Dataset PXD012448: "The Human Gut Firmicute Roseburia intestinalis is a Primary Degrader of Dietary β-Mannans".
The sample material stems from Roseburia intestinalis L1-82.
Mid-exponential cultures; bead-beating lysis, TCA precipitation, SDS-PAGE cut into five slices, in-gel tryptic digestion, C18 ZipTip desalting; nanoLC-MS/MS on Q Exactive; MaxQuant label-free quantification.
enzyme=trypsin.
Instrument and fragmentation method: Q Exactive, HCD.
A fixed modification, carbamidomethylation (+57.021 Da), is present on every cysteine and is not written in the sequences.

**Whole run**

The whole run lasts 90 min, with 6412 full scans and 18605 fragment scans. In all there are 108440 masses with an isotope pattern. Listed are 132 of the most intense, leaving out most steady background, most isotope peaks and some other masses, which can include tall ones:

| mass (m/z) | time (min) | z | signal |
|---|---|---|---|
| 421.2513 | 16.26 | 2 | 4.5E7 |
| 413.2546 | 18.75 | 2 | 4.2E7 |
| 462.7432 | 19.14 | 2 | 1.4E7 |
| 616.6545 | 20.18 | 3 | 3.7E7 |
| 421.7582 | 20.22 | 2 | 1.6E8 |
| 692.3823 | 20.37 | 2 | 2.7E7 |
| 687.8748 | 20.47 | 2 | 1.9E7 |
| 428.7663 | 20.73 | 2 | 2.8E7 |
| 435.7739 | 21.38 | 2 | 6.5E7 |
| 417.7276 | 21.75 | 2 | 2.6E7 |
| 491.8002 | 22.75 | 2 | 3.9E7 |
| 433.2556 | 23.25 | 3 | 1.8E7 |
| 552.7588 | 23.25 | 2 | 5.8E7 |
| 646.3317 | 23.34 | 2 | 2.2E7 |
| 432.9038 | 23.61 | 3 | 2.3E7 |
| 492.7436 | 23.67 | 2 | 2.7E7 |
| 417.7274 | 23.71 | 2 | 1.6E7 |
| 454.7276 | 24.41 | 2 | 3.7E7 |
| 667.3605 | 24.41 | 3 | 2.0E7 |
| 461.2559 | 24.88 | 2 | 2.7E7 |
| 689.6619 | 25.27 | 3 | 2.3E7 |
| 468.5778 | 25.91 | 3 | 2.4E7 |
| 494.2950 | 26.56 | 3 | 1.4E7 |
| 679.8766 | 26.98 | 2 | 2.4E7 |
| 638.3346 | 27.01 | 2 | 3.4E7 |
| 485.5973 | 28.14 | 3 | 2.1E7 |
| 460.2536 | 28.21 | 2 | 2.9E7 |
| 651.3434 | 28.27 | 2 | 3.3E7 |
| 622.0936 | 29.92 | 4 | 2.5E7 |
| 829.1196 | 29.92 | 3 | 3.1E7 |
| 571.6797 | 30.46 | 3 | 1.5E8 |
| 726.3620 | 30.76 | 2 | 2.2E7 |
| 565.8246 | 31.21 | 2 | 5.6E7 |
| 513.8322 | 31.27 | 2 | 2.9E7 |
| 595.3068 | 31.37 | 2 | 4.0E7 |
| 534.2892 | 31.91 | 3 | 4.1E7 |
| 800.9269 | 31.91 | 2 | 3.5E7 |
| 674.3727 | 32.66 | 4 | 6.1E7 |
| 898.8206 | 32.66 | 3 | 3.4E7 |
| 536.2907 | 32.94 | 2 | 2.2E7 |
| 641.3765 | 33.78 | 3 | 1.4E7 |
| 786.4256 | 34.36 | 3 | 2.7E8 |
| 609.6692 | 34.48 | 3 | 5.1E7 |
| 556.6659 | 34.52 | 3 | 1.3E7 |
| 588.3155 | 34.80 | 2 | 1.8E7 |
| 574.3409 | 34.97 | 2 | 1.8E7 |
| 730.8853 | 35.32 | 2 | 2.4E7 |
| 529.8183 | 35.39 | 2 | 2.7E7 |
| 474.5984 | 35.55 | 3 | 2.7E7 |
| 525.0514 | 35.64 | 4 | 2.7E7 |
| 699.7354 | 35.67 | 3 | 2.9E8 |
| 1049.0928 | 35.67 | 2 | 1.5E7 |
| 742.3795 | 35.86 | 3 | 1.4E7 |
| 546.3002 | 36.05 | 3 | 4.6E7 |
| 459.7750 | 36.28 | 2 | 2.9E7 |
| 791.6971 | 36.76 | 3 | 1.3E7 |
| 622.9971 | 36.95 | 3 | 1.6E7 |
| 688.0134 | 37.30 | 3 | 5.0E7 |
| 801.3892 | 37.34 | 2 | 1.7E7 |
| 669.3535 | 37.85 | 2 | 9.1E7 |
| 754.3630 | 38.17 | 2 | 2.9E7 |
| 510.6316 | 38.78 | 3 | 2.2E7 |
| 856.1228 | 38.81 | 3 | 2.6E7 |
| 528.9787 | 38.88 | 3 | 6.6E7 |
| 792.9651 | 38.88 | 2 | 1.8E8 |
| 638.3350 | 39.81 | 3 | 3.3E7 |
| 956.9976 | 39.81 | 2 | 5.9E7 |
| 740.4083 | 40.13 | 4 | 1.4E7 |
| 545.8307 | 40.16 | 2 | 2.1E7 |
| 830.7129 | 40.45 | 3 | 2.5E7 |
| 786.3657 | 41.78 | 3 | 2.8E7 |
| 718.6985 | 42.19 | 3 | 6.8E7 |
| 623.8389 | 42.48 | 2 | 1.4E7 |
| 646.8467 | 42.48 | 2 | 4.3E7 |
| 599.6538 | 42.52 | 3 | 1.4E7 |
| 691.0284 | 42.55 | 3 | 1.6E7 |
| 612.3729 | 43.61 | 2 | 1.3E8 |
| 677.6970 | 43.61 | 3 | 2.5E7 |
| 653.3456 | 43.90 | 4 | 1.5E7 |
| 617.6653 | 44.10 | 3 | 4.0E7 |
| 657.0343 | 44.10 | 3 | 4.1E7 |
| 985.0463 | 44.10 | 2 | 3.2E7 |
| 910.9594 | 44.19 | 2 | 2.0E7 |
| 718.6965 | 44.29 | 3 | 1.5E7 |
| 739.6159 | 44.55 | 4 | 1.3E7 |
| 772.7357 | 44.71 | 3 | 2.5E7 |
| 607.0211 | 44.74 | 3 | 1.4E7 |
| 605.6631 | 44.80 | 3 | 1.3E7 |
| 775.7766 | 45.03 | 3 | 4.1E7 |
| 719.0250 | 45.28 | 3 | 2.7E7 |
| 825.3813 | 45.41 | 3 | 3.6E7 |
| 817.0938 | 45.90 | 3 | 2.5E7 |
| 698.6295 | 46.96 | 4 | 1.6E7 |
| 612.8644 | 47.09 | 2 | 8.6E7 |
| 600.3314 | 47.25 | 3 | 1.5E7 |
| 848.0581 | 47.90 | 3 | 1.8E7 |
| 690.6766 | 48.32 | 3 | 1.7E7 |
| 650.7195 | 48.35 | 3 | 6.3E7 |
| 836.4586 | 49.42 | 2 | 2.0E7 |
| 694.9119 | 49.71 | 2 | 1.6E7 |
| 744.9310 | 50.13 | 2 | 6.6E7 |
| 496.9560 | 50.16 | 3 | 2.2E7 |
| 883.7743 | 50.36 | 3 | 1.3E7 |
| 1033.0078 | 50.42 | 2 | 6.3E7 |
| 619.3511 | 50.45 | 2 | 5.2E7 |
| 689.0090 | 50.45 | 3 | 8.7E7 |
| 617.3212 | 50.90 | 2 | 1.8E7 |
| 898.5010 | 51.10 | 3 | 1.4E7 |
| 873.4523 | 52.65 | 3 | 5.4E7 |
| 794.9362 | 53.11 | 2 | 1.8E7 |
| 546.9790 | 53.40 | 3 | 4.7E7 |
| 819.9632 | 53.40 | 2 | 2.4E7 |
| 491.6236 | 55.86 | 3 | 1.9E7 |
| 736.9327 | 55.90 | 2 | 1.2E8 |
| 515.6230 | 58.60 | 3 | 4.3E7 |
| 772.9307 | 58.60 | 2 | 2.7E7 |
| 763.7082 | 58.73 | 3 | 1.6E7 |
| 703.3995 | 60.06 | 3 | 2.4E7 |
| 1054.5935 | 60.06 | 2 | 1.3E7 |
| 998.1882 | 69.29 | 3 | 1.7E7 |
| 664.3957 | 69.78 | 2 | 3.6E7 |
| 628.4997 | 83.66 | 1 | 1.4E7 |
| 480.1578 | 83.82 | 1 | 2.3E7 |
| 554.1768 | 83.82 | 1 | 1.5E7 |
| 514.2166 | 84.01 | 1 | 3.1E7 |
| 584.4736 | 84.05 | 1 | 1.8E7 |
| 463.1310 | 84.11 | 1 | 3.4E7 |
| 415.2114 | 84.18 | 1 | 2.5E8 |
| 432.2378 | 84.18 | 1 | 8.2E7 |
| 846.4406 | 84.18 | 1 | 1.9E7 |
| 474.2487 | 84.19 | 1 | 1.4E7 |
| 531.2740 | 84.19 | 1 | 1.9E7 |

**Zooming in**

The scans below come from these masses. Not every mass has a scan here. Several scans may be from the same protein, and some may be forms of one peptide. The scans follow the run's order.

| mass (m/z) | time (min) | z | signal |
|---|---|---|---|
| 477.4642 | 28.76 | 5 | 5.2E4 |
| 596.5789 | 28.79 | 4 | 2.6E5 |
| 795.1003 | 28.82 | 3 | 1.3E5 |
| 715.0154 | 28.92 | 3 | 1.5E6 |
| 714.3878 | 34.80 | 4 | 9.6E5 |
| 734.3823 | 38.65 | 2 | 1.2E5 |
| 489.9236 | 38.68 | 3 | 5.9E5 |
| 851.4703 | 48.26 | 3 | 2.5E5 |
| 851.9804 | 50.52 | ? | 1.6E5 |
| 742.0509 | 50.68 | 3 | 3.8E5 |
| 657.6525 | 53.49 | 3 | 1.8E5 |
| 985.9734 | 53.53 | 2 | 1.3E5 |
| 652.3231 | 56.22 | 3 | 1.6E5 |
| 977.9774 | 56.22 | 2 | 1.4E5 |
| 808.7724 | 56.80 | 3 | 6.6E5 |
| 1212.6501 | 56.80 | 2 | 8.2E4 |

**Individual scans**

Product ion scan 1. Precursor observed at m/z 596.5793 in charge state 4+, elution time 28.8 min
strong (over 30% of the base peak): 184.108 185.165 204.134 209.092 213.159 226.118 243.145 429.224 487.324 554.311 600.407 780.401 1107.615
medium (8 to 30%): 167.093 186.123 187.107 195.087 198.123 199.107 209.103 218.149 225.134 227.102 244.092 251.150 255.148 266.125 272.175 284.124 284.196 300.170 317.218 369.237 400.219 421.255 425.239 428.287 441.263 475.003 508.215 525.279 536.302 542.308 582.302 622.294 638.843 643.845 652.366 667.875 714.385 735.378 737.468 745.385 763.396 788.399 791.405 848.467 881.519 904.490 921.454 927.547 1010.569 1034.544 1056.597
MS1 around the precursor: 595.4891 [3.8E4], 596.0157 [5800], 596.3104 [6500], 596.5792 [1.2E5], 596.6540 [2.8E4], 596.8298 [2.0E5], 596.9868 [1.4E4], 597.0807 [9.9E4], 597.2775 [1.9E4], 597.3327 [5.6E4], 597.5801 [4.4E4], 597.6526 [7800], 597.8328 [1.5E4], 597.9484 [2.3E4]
Assigned peaks: 204.134 y2 +GK, 317.218 y3 +I, 487.324 y5 +GL, 600.407 y6 +I, 737.468 y7 +H, 369.237 y7²⁺, 881.519 y9 +GS, 441.263 y9²⁺, 1010.569 y10 +E, 1107.615 y11 +P, 554.311 y11²⁺, 667.875 y14²⁺ +GGL, 652.366 y20³⁺, 714.385 y21³⁺ +W, 243.145 b2 +NK, 429.224 b3 +W, 542.308 b4 +L, 425.239 b7²⁺ +IGH, 525.279 b9²⁺ +AE, 582.302 b11²⁺ +GG, 638.843 b12²⁺ +L, 780.401 b15²⁺ +PEG, 186.123 y2-H2O, 187.107 y2-NH3, 225.134 b2-H2O, 226.118 b2-NH3, 167.093 internal GH-CO, 195.087 internal GH, 199.107 internal PE-CO, 209.092 internal PE-H2O, 209.103 internal HA, 227.102 internal PE, 244.092 internal EGG, 251.150 internal HI, 266.125 internal GHA, 272.175 internal WL-CO, 284.124 internal PEG, 284.196 internal LIG, 300.170 internal WL, 421.255 internal LIGH, 508.215 internal PEGSH
ID: NKWLIGHAEGGLPEGSHIGLIGK, very strong

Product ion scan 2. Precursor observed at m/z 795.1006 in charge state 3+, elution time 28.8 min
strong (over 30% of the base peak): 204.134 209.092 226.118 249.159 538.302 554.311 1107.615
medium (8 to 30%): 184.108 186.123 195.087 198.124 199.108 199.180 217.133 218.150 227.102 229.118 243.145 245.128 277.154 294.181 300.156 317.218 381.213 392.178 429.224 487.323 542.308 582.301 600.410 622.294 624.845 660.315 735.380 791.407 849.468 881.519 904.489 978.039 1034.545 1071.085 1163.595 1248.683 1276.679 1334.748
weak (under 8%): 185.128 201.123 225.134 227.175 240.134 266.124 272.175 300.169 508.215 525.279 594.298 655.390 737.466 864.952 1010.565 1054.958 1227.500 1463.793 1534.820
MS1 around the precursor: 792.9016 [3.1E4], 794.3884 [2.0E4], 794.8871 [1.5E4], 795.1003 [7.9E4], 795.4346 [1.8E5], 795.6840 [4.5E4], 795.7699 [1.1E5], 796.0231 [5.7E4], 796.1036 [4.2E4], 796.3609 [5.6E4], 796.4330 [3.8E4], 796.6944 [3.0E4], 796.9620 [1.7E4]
Same neutral mass as scan 1, at another charge and at about the same time. The peaks in common include scan 1's y3, y5, y6, y7, y9, y10, y11 and y11²⁺.
Assigned peaks: 204.134 y2 +GK, 317.218 y3 +I, 487.323 y5 +GL, 600.410 y6 +I, 737.466 y7 +H, 881.519 y9 +GS, 1010.565 y10 +E, 1107.615 y11 +P, 554.311 y11²⁺, 1334.748 y14 +GGL, 1463.793 y15 +E, 1534.820 y16 +A, 864.952 y18²⁺ +GH, 978.039 y20²⁺ +LI, 1071.085 y21²⁺ +W, 243.145 b2 +NK, 429.224 b3 +W, 542.308 b4 +L, 655.390 b5 +I, 849.468 b7 +GH, 525.279 b9²⁺ +AE, 1163.595 b11 +GG, 582.301 b11²⁺, 1276.679 b12 +L, 186.123 y2-H2O, 225.134 b2-H2O, 226.118 b2-NH3, 1248.683 a12, 195.087 internal GH, 199.108 internal PE-CO, 199.180 internal LI-CO, 209.092 internal PE-H2O, 227.102 internal PE, 227.175 internal LI, 266.124 internal GHA, 272.175 internal WL-CO, 300.169 internal WL, 508.215 internal PEGSH
ID: NKWLIGHAEGGLPEGSHIGLIGK, very strong

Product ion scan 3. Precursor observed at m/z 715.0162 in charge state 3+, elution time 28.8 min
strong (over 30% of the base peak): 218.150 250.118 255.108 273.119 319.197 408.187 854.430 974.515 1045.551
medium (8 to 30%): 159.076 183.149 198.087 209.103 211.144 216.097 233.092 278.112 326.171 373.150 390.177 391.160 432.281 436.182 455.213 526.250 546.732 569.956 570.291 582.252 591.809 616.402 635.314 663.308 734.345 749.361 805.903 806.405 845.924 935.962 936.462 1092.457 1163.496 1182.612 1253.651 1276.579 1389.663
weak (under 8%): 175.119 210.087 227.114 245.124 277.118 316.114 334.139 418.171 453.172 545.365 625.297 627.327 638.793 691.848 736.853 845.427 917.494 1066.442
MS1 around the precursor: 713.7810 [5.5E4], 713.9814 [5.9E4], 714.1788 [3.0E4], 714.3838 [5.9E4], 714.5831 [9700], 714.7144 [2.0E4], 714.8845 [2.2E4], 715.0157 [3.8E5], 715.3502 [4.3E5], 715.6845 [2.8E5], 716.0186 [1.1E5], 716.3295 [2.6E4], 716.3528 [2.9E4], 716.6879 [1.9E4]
Assigned peaks: 218.150 y2 +AK, 319.197 y3 +T, 432.281 y4 +L, 545.365 y5 +L, 616.402 y6 +A, 917.494 y9 +GED, 974.515 y10 +G, 1045.551 y11 +A, 1182.612 y12 +H, 591.809 y12²⁺, 1253.651 y13 +A, 627.327 y13²⁺, 691.848 y14²⁺ +E, 749.361 y15²⁺ +D, 805.903 y16²⁺ +L, 854.430 y17²⁺ +P, 935.962 y18²⁺ +Y, 159.076 b2 +GT, 273.119 b3 +N, 436.182 b4 +Y, 845.427 y17-H2O²⁺, 845.924 y17-NH3²⁺, 255.108 b3-H2O, 418.171 b4-H2O, 245.124 a3, 408.187 a4, 183.149 internal PL-CO, 198.087 internal TN-H2O, 209.103 internal AH, 211.144 internal PL, 216.097 internal TN, 250.118 internal NY-CO, 278.112 internal NY, 316.114 internal DEA, 326.171 internal PLD, 453.172 internal DEAH, 455.213 internal PLDE, 526.250 internal PLDEA, 663.308 internal PLDEAH, 806.405 y16²⁺ M+1, 936.462 y18²⁺ M+1
ID: GTNYPLDEAHAGGEDALLTAK, very strong

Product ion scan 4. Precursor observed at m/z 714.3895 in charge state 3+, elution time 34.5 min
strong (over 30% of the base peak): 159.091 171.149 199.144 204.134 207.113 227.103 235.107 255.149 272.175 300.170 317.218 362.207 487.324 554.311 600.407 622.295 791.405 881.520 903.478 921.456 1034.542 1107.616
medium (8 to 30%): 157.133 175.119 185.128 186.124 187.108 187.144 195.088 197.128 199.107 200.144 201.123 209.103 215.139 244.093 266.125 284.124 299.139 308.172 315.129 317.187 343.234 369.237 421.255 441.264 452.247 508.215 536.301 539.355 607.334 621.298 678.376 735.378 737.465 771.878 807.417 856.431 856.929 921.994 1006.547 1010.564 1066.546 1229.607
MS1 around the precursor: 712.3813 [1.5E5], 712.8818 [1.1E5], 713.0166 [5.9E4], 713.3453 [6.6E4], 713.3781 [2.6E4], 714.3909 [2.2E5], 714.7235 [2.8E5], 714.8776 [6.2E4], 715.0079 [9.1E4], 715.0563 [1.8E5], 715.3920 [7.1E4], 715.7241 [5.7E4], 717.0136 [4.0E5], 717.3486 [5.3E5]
Against scan 2, the neutral mass is about 242.13 Da lighter. Recurring here: that scan's y3, y5, y6, y7, y9, y10, y11 and y11²⁺. Shifted by that mass: scan 2's b4 to 300.170 (b2 here), b7 to 607.334 (b5 here), b11 to 921.456 (b9 here), b12 to 1034.542 (b10 here).
Assigned peaks: 204.134 y2 +GK, 317.218 y3 +I, 487.324 y5 +GL, 600.407 y6 +I, 737.465 y7 +H, 369.237 y7²⁺, 881.520 y9 +GS, 441.264 y9²⁺, 1010.564 y10 +E, 1107.616 y11 +P, 554.311 y11²⁺, 300.170 b2 +WL, 607.334 b5 +IGH, 678.376 b6 +A, 807.417 b7 +E, 921.456 b9 +GG, 1034.542 b10 +L, 856.431 b17²⁺, 186.124 y2-H2O, 187.108 y2-NH3, 272.175 a2, 1006.547 a10, 195.088 internal GH, 199.107 internal PE-CO, 209.103 internal HA, 227.103 internal PE, 244.093 internal EGG, 266.125 internal GHA, 284.124 internal PEG, 308.172 internal IGH, 315.129 internal AEGG, 421.255 internal LIGH, 508.215 internal PEGSH, 621.298 internal PEGSHI, 159.091 W immonium, 856.929 b17²⁺ M+1
ID: WLIGHAEGGLPEGSHIGLIGK, very strong

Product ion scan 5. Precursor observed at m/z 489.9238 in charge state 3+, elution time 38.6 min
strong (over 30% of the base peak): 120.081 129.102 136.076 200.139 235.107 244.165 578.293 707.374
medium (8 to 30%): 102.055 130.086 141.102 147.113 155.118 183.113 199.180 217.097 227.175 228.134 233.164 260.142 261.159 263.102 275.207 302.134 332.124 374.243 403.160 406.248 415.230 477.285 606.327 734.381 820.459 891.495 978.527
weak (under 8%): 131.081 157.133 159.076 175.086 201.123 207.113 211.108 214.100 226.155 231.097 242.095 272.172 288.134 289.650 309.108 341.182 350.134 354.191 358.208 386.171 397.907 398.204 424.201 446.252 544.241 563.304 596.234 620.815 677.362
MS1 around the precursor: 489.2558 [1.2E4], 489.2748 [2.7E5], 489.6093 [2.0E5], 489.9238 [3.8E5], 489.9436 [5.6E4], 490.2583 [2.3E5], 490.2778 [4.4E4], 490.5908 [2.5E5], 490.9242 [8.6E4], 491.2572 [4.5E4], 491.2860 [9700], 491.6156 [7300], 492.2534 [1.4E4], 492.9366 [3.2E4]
Assigned peaks: 147.113 y1 +K, 275.207 y2 +K, 406.248 y3 +M, 477.285 y4 +A, 606.327 y5 +E, 707.374 y6 +T, 354.191 y6²⁺, 820.459 y7 +L, 891.495 y8 +A, 446.252 y8²⁺, 978.527 y9 +S, 563.304 y10²⁺ +F, 620.815 y11²⁺ +D, 677.362 y12²⁺ +I, 228.134 b2 +NI, 129.102 y1-H2O, 130.086 y1-NH3, 211.108 b2-NH3, 200.139 a2, 734.381 p²⁺, 302.134 internal TEA, 332.124 internal DFS-H2O, 350.134 internal DFS, 102.055 E immonium, 120.081 F immonium
ID: NIDFSALTEAMKK, very strong

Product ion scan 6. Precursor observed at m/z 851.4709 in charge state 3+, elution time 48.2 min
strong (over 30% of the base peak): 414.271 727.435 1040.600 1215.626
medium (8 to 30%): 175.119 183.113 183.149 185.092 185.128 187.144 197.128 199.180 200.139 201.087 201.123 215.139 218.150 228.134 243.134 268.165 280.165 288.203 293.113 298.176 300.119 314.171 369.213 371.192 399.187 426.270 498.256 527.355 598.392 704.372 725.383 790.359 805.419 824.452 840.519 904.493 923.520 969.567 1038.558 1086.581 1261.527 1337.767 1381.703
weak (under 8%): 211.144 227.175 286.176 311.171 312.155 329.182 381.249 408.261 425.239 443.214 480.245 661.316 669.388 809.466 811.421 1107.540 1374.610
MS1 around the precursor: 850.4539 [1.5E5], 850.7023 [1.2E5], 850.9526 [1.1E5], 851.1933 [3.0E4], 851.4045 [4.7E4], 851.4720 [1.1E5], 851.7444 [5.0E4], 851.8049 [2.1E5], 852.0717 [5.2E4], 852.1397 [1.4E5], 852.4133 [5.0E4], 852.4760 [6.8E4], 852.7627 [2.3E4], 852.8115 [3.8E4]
Assigned peaks: 218.150 y2 +AK, 414.271 y4 +PV, 527.355 y5 +L, 598.392 y6 +A, 727.435 y7 +E, 840.519 y8 +L, 969.567 y9 +E, 1040.600 y10 +A, 1337.767 y13 +PSI, 669.388 y13²⁺, 426.270 b4, 725.383 b7 +PSD, 824.452 b8 +V, 923.520 b9 +V, 1086.581 b10 +Y, 1215.626 b11 +E, 200.139 y2-H2O, 201.123 y2-NH3, 408.261 b4-H2O, 1381.703 b13-H2O, 183.149 internal LP-CO, 185.092 internal PS, 185.128 internal IA, 197.128 internal PV, 201.087 internal AE, 211.144 internal LP, 215.139 internal EL-CO, 243.134 internal EL, 268.165 internal PVA, 280.165 internal TPV-H2O, 293.113 internal YE, 298.176 internal TPV, 300.119 internal PSD, 314.171 internal DVV, 369.213 internal PSIA, 381.249 internal ALPV, 399.187 internal VPSD, 443.214 internal AELE, 498.256 internal PSDVV, 661.316 internal PSDVVY
ID: KTPVPSDVVYEPSIAELEALPVAK, very strong

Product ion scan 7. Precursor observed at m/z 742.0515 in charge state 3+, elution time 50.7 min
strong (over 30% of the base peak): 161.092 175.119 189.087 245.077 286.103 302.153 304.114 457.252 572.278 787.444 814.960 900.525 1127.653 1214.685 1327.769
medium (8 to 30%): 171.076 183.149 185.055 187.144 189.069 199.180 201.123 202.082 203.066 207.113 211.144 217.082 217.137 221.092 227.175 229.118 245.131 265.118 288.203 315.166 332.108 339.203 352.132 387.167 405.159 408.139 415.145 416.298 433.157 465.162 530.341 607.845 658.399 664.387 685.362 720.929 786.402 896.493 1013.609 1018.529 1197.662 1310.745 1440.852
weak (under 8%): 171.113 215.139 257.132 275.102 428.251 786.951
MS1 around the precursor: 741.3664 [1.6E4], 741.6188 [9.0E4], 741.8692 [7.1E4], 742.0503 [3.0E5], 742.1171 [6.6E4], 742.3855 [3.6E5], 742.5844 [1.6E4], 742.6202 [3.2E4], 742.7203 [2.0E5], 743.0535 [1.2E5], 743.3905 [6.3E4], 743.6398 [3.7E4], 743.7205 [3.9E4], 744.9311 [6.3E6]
Assigned peaks: 175.119 y1 +R, 288.203 y2 +I, 416.298 y3 +K, 530.341 y4 +N, 658.399 y5 +Q, 787.444 y6 +E, 900.525 y7 +L, 1013.609 y8 +L, 1127.653 y9 +N, 1214.685 y10 +S, 607.845 y10²⁺, 1327.769 y11 +L, 664.387 y11²⁺, 1440.852 y12 +L, 720.929 y12²⁺, 814.960 y14²⁺ +GM, 896.493 y15²⁺ +Y, 1018.529 y17²⁺ +DE, 189.087 b2 +TS, 304.114 b3 +D, 433.157 b4 +E, 1197.662 y10-NH3, 1310.745 y11-NH3, 171.076 b2-H2O, 286.103 b3-H2O, 415.145 b4-H2O, 161.092 a2, 405.159 a4, 185.055 internal SD-H2O, 189.069 internal GM, 199.180 internal LL-CO, 201.123 internal LS, 202.082 internal SN, 203.066 internal SD, 217.082 internal DE-CO, 217.137 internal ML-CO, 221.092 internal YG, 227.175 internal LL, 245.077 internal DE, 245.131 internal ML, 302.153 internal GML, 315.166 internal LSN, 332.108 internal SDE, 352.132 internal YGM, 408.139 internal DEY, 428.251 internal LLSN, 465.162 internal DEYG
ID: TSDEYGMLLSNLLEQNKIR, very strong

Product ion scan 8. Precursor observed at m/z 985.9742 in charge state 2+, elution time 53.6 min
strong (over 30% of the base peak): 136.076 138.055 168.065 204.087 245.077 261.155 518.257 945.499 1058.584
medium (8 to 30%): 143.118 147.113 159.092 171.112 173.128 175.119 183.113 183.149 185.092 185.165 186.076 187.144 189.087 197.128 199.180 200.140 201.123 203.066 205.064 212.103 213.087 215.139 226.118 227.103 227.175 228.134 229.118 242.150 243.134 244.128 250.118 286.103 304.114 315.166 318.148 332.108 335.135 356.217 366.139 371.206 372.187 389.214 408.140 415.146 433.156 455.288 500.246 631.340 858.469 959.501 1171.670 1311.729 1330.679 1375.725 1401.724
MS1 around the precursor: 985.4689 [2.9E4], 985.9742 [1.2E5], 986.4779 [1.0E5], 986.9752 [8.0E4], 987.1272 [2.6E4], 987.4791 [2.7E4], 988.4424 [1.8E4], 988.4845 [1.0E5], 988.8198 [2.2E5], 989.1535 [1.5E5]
Relative to scan 7, this peptide measures about 253.20 Da lighter. Recurring here: scan 7's b2, b3 and b4.
Assigned peaks: 147.113 y1 +K, 261.155 y2 +N, 389.214 y3 +Q, 518.257 y4 +E, 631.340 y5 +L, 858.469 y7 +NL, 945.499 y8 +S, 1058.584 y9 +L, 1171.670 y10 +L, 1375.725 y12 +GM(+15.99), 189.087 b2 +TS, 304.114 b3 +D, 433.156 b4 +E, 244.128 y2-NH3, 371.206 y3-H2O, 372.187 y3-NH3, 500.246 y4-H2O, 1311.729 y12-CH4SO, 286.103 b3-H2O, 415.146 b4-H2O, 315.166 internal LSN, 318.148 internal GM(+15.99)L, 332.108 internal SDE, 356.217 internal LLE, 408.140 internal DEY, 136.076 Y immonium
ID: TSDEYGM(+15.99)LLSNLLEQNK, very strong

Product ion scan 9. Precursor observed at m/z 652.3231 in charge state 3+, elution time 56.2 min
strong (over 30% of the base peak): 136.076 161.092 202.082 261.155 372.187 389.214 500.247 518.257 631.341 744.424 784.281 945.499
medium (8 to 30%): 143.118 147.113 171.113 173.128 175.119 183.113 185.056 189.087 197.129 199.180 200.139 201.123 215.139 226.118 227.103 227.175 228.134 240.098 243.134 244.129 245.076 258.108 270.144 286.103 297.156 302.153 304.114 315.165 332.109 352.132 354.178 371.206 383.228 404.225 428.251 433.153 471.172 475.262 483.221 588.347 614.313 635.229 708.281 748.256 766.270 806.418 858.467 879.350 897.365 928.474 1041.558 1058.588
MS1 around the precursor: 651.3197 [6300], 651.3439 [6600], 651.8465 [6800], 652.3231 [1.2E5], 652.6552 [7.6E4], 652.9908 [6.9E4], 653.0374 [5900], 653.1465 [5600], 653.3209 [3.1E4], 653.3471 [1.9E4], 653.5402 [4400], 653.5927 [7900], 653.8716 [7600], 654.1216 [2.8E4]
Against scan 8, this peptide measures about 15.99 Da lighter. The peaks in common include that scan's y1, y2, y3, y4, y5, y7, y8 and y9.
Assigned peaks: 147.113 y1 +K, 261.155 y2 +N, 389.214 y3 +Q, 518.257 y4 +E, 631.341 y5 +L, 744.424 y6 +L, 858.467 y7 +N, 945.499 y8 +S, 1058.588 y9 +L, 189.087 b2 +TS, 304.114 b3 +D, 433.153 b4 +E, 784.281 b7 +YGM, 897.365 b8 +L, 244.129 y2-NH3, 371.206 y3-H2O, 372.187 y3-NH3, 500.247 y4-H2O, 614.313 y5-NH3, 928.474 y8-NH3, 1041.558 y9-NH3, 286.103 b3-H2O, 635.229 b6-H2O, 766.270 b7-H2O, 879.350 b8-H2O, 161.092 a2, 173.128 internal LS-CO, 183.113 internal LS-H2O, 199.180 internal LL-CO, 200.139 internal NL-CO, 201.123 internal LS, 202.082 internal SN, 215.139 internal LE-CO, 227.175 internal LL, 228.134 internal NL, 240.098 internal EQ-H2O, 243.134 internal LE, 245.076 internal DE, 258.108 internal EQ, 297.156 internal LSN-H2O, 302.153 internal GML, 315.165 internal LSN, 332.109 internal SDE, 352.132 internal YGM, 428.251 internal LLSN, 136.076 Y immonium
ID: TSDEYGMLLSNLLEQNK, very strong

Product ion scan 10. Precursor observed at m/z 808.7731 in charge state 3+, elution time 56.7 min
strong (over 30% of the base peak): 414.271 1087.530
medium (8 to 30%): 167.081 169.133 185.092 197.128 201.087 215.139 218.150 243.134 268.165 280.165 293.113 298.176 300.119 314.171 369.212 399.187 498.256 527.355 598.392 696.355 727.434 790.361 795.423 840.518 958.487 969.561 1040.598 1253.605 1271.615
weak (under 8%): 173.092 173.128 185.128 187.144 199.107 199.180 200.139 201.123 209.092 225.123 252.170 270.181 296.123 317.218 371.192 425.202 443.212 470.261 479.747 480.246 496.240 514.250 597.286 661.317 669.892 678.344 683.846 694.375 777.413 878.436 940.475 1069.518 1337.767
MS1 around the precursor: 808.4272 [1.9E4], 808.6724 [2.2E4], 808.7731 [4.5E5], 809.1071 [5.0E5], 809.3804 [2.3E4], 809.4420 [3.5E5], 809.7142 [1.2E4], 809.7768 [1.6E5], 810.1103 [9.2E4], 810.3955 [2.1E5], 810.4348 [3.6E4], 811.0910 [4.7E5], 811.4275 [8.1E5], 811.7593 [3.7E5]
Compared with scan 6, this peptide measures about 128.09 Da lighter. Recurring here: that scan's y4, y5, y6, y7, y8, y9, y10 and y13. Shifted by that mass: scan 6's b4 to 298.176 (b3 here), b7 to 597.286 (b6 here), b8 to 696.355 (b7 here), b9 to 795.423 (b8 here), b10 to 958.487 (b9 here).
Assigned peaks: 218.150 y2 +AK, 317.218 y3 +V, 414.271 y4 +P, 527.355 y5 +L, 598.392 y6 +A, 727.434 y7 +E, 840.518 y8 +L, 969.561 y9 +E, 1040.598 y10 +A, 1337.767 y13 +PSI, 199.107 b2 +TP, 298.176 b3 +V, 597.286 b6 +PSD, 696.355 b7 +V, 795.423 b8 +V, 958.487 b9 +Y, 1087.530 b10 +E, 1271.615 b12 +PS, 200.139 y2-H2O, 201.123 y2-NH3, 280.165 b3-H2O, 678.344 b7-H2O, 777.413 b8-H2O, 940.475 b9-H2O, 1069.518 b10-H2O, 1253.605 b12-H2O, 270.181 a3, 167.081 internal PS-H2O, 169.133 internal PV-CO, 173.092 internal AE-CO, 185.092 internal PS, 185.128 internal IA, 197.128 internal PV, 201.087 internal AE, 215.139 internal EL-CO, 225.123 internal EL-H2O, 243.134 internal EL, 268.165 internal PVA, 293.113 internal YE, 300.119 internal PSD, 314.171 internal DVV, 369.212 internal PSIA, 399.187 internal VPSD, 443.212 internal AELE, 496.240 internal PVPSD, 498.256 internal PSDVV, 661.317 internal PSDVVY
ID: TPVPSDVVYEPSIAELEALPVAK, very strong

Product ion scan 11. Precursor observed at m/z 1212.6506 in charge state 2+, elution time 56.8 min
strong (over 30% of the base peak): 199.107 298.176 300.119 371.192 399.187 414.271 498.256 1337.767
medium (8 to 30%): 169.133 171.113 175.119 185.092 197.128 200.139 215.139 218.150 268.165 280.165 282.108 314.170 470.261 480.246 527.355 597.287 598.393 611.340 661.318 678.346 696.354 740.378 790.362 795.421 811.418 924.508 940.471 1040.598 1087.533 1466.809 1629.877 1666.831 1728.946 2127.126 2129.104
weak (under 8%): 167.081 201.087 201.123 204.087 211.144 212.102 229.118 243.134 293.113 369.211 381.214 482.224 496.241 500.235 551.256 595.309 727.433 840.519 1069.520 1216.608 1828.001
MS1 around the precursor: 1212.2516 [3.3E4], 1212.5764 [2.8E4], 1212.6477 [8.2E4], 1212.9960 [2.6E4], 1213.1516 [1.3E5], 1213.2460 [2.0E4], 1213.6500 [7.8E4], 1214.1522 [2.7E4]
Same neutral mass as scan 10, in a different charge state and at about the same time. Recurring here: scan 10's y2, y4, y5, y6, y7, y8, y10 and y13.
Assigned peaks: 218.150 y2 +AK, 414.271 y4 +PV, 527.355 y5 +L, 598.393 y6 +A, 727.433 y7 +E, 840.519 y8 +L, 1040.598 y10 +AE, 1337.767 y13 +PSI, 1466.809 y14 +E, 1629.877 y15 +Y, 1728.946 y16 +V, 1828.001 y17 +V, 2127.126 y20 +PSD, 199.107 b2 +TP, 298.176 b3 +V, 597.287 b6 +PSD, 696.354 b7 +V, 795.421 b8 +V, 1087.533 b10 +YE, 200.139 y2-H2O, 201.123 y2-NH3, 280.165 b3-H2O, 678.346 b7-H2O, 940.471 b9-H2O, 1069.520 b10-H2O, 171.113 a2, 167.081 internal PS-H2O, 169.133 internal PV-CO, 185.092 internal PS, 197.128 internal PV, 201.087 internal AE, 211.144 internal LP, 215.139 internal EL-CO, 243.134 internal EL, 268.165 internal PVA, 282.108 internal PSD-H2O, 293.113 internal YE, 300.119 internal PSD, 314.170 internal DVV, 369.211 internal PSIA, 381.214 internal PVPS, 399.187 internal VPSD, 496.241 internal PVPSD, 498.256 internal PSDVV, 595.309 internal PVPSDV, 611.340 internal PSIAEL, 661.318 internal PSDVVY
ID: TPVPSDVVYEPSIAELEALPVAK, very strong

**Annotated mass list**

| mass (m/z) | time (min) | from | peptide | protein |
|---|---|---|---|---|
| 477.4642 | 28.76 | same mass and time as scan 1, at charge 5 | NKWLIGHAEGGLPEGSHIGLIGK | DUF4867 domain-containing protein (C7GDQ8) |
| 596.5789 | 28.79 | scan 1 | NKWLIGHAEGGLPEGSHIGLIGK | DUF4867 domain-containing protein (C7GDQ8) |
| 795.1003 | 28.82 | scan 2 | NKWLIGHAEGGLPEGSHIGLIGK | DUF4867 domain-containing protein (C7GDQ8) |
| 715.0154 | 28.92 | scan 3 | GTNYPLDEAHAGGEDALLTAK | DUF4867 domain-containing protein (C7GDQ8) |
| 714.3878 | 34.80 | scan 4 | WLIGHAEGGLPEGSHIGLIGK | DUF4867 domain-containing protein (C7GDQ8) |
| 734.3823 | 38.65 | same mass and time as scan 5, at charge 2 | NIDFSALTEAMKK | DUF4867 domain-containing protein (C7GDQ8) |
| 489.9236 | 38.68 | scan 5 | NIDFSALTEAMKK | DUF4867 domain-containing protein (C7GDQ8) |
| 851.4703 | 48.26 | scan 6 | KTPVPSDVVYEPSIAELEALPVAK | DUF4867 domain-containing protein (C7GDQ8) |
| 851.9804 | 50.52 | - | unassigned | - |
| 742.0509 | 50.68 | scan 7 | TSDEYGMLLSNLLEQNKIR | coaX |
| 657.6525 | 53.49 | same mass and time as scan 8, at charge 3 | TSDEYGM(+15.99)LLSNLLEQNK | coaX |
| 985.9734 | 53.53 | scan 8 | TSDEYGM(+15.99)LLSNLLEQNK | coaX |
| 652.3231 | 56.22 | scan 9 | TSDEYGMLLSNLLEQNK | coaX |
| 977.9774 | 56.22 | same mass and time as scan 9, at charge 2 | TSDEYGMLLSNLLEQNK | coaX |
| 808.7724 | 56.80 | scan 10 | TPVPSDVVYEPSIAELEALPVAK | DUF4867 domain-containing protein (C7GDQ8) |
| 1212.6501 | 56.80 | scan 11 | TPVPSDVVYEPSIAELEALPVAK | DUF4867 domain-containing protein (C7GDQ8) |

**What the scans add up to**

- Scans 1, 2, 3, 4, 5, 6, 10 and 11: 6 peptides of DUF4867 domain-containing protein (RIL182_01264, C7GDQ8). These scans cover residues 20-55 and 157-200 of its 206 residues.
- Scans 7, 8 and 9: 2 peptides of Type III pantothenate kinase (coaX, C7G5P8). These scans cover residues 35-53 of its 263 residues.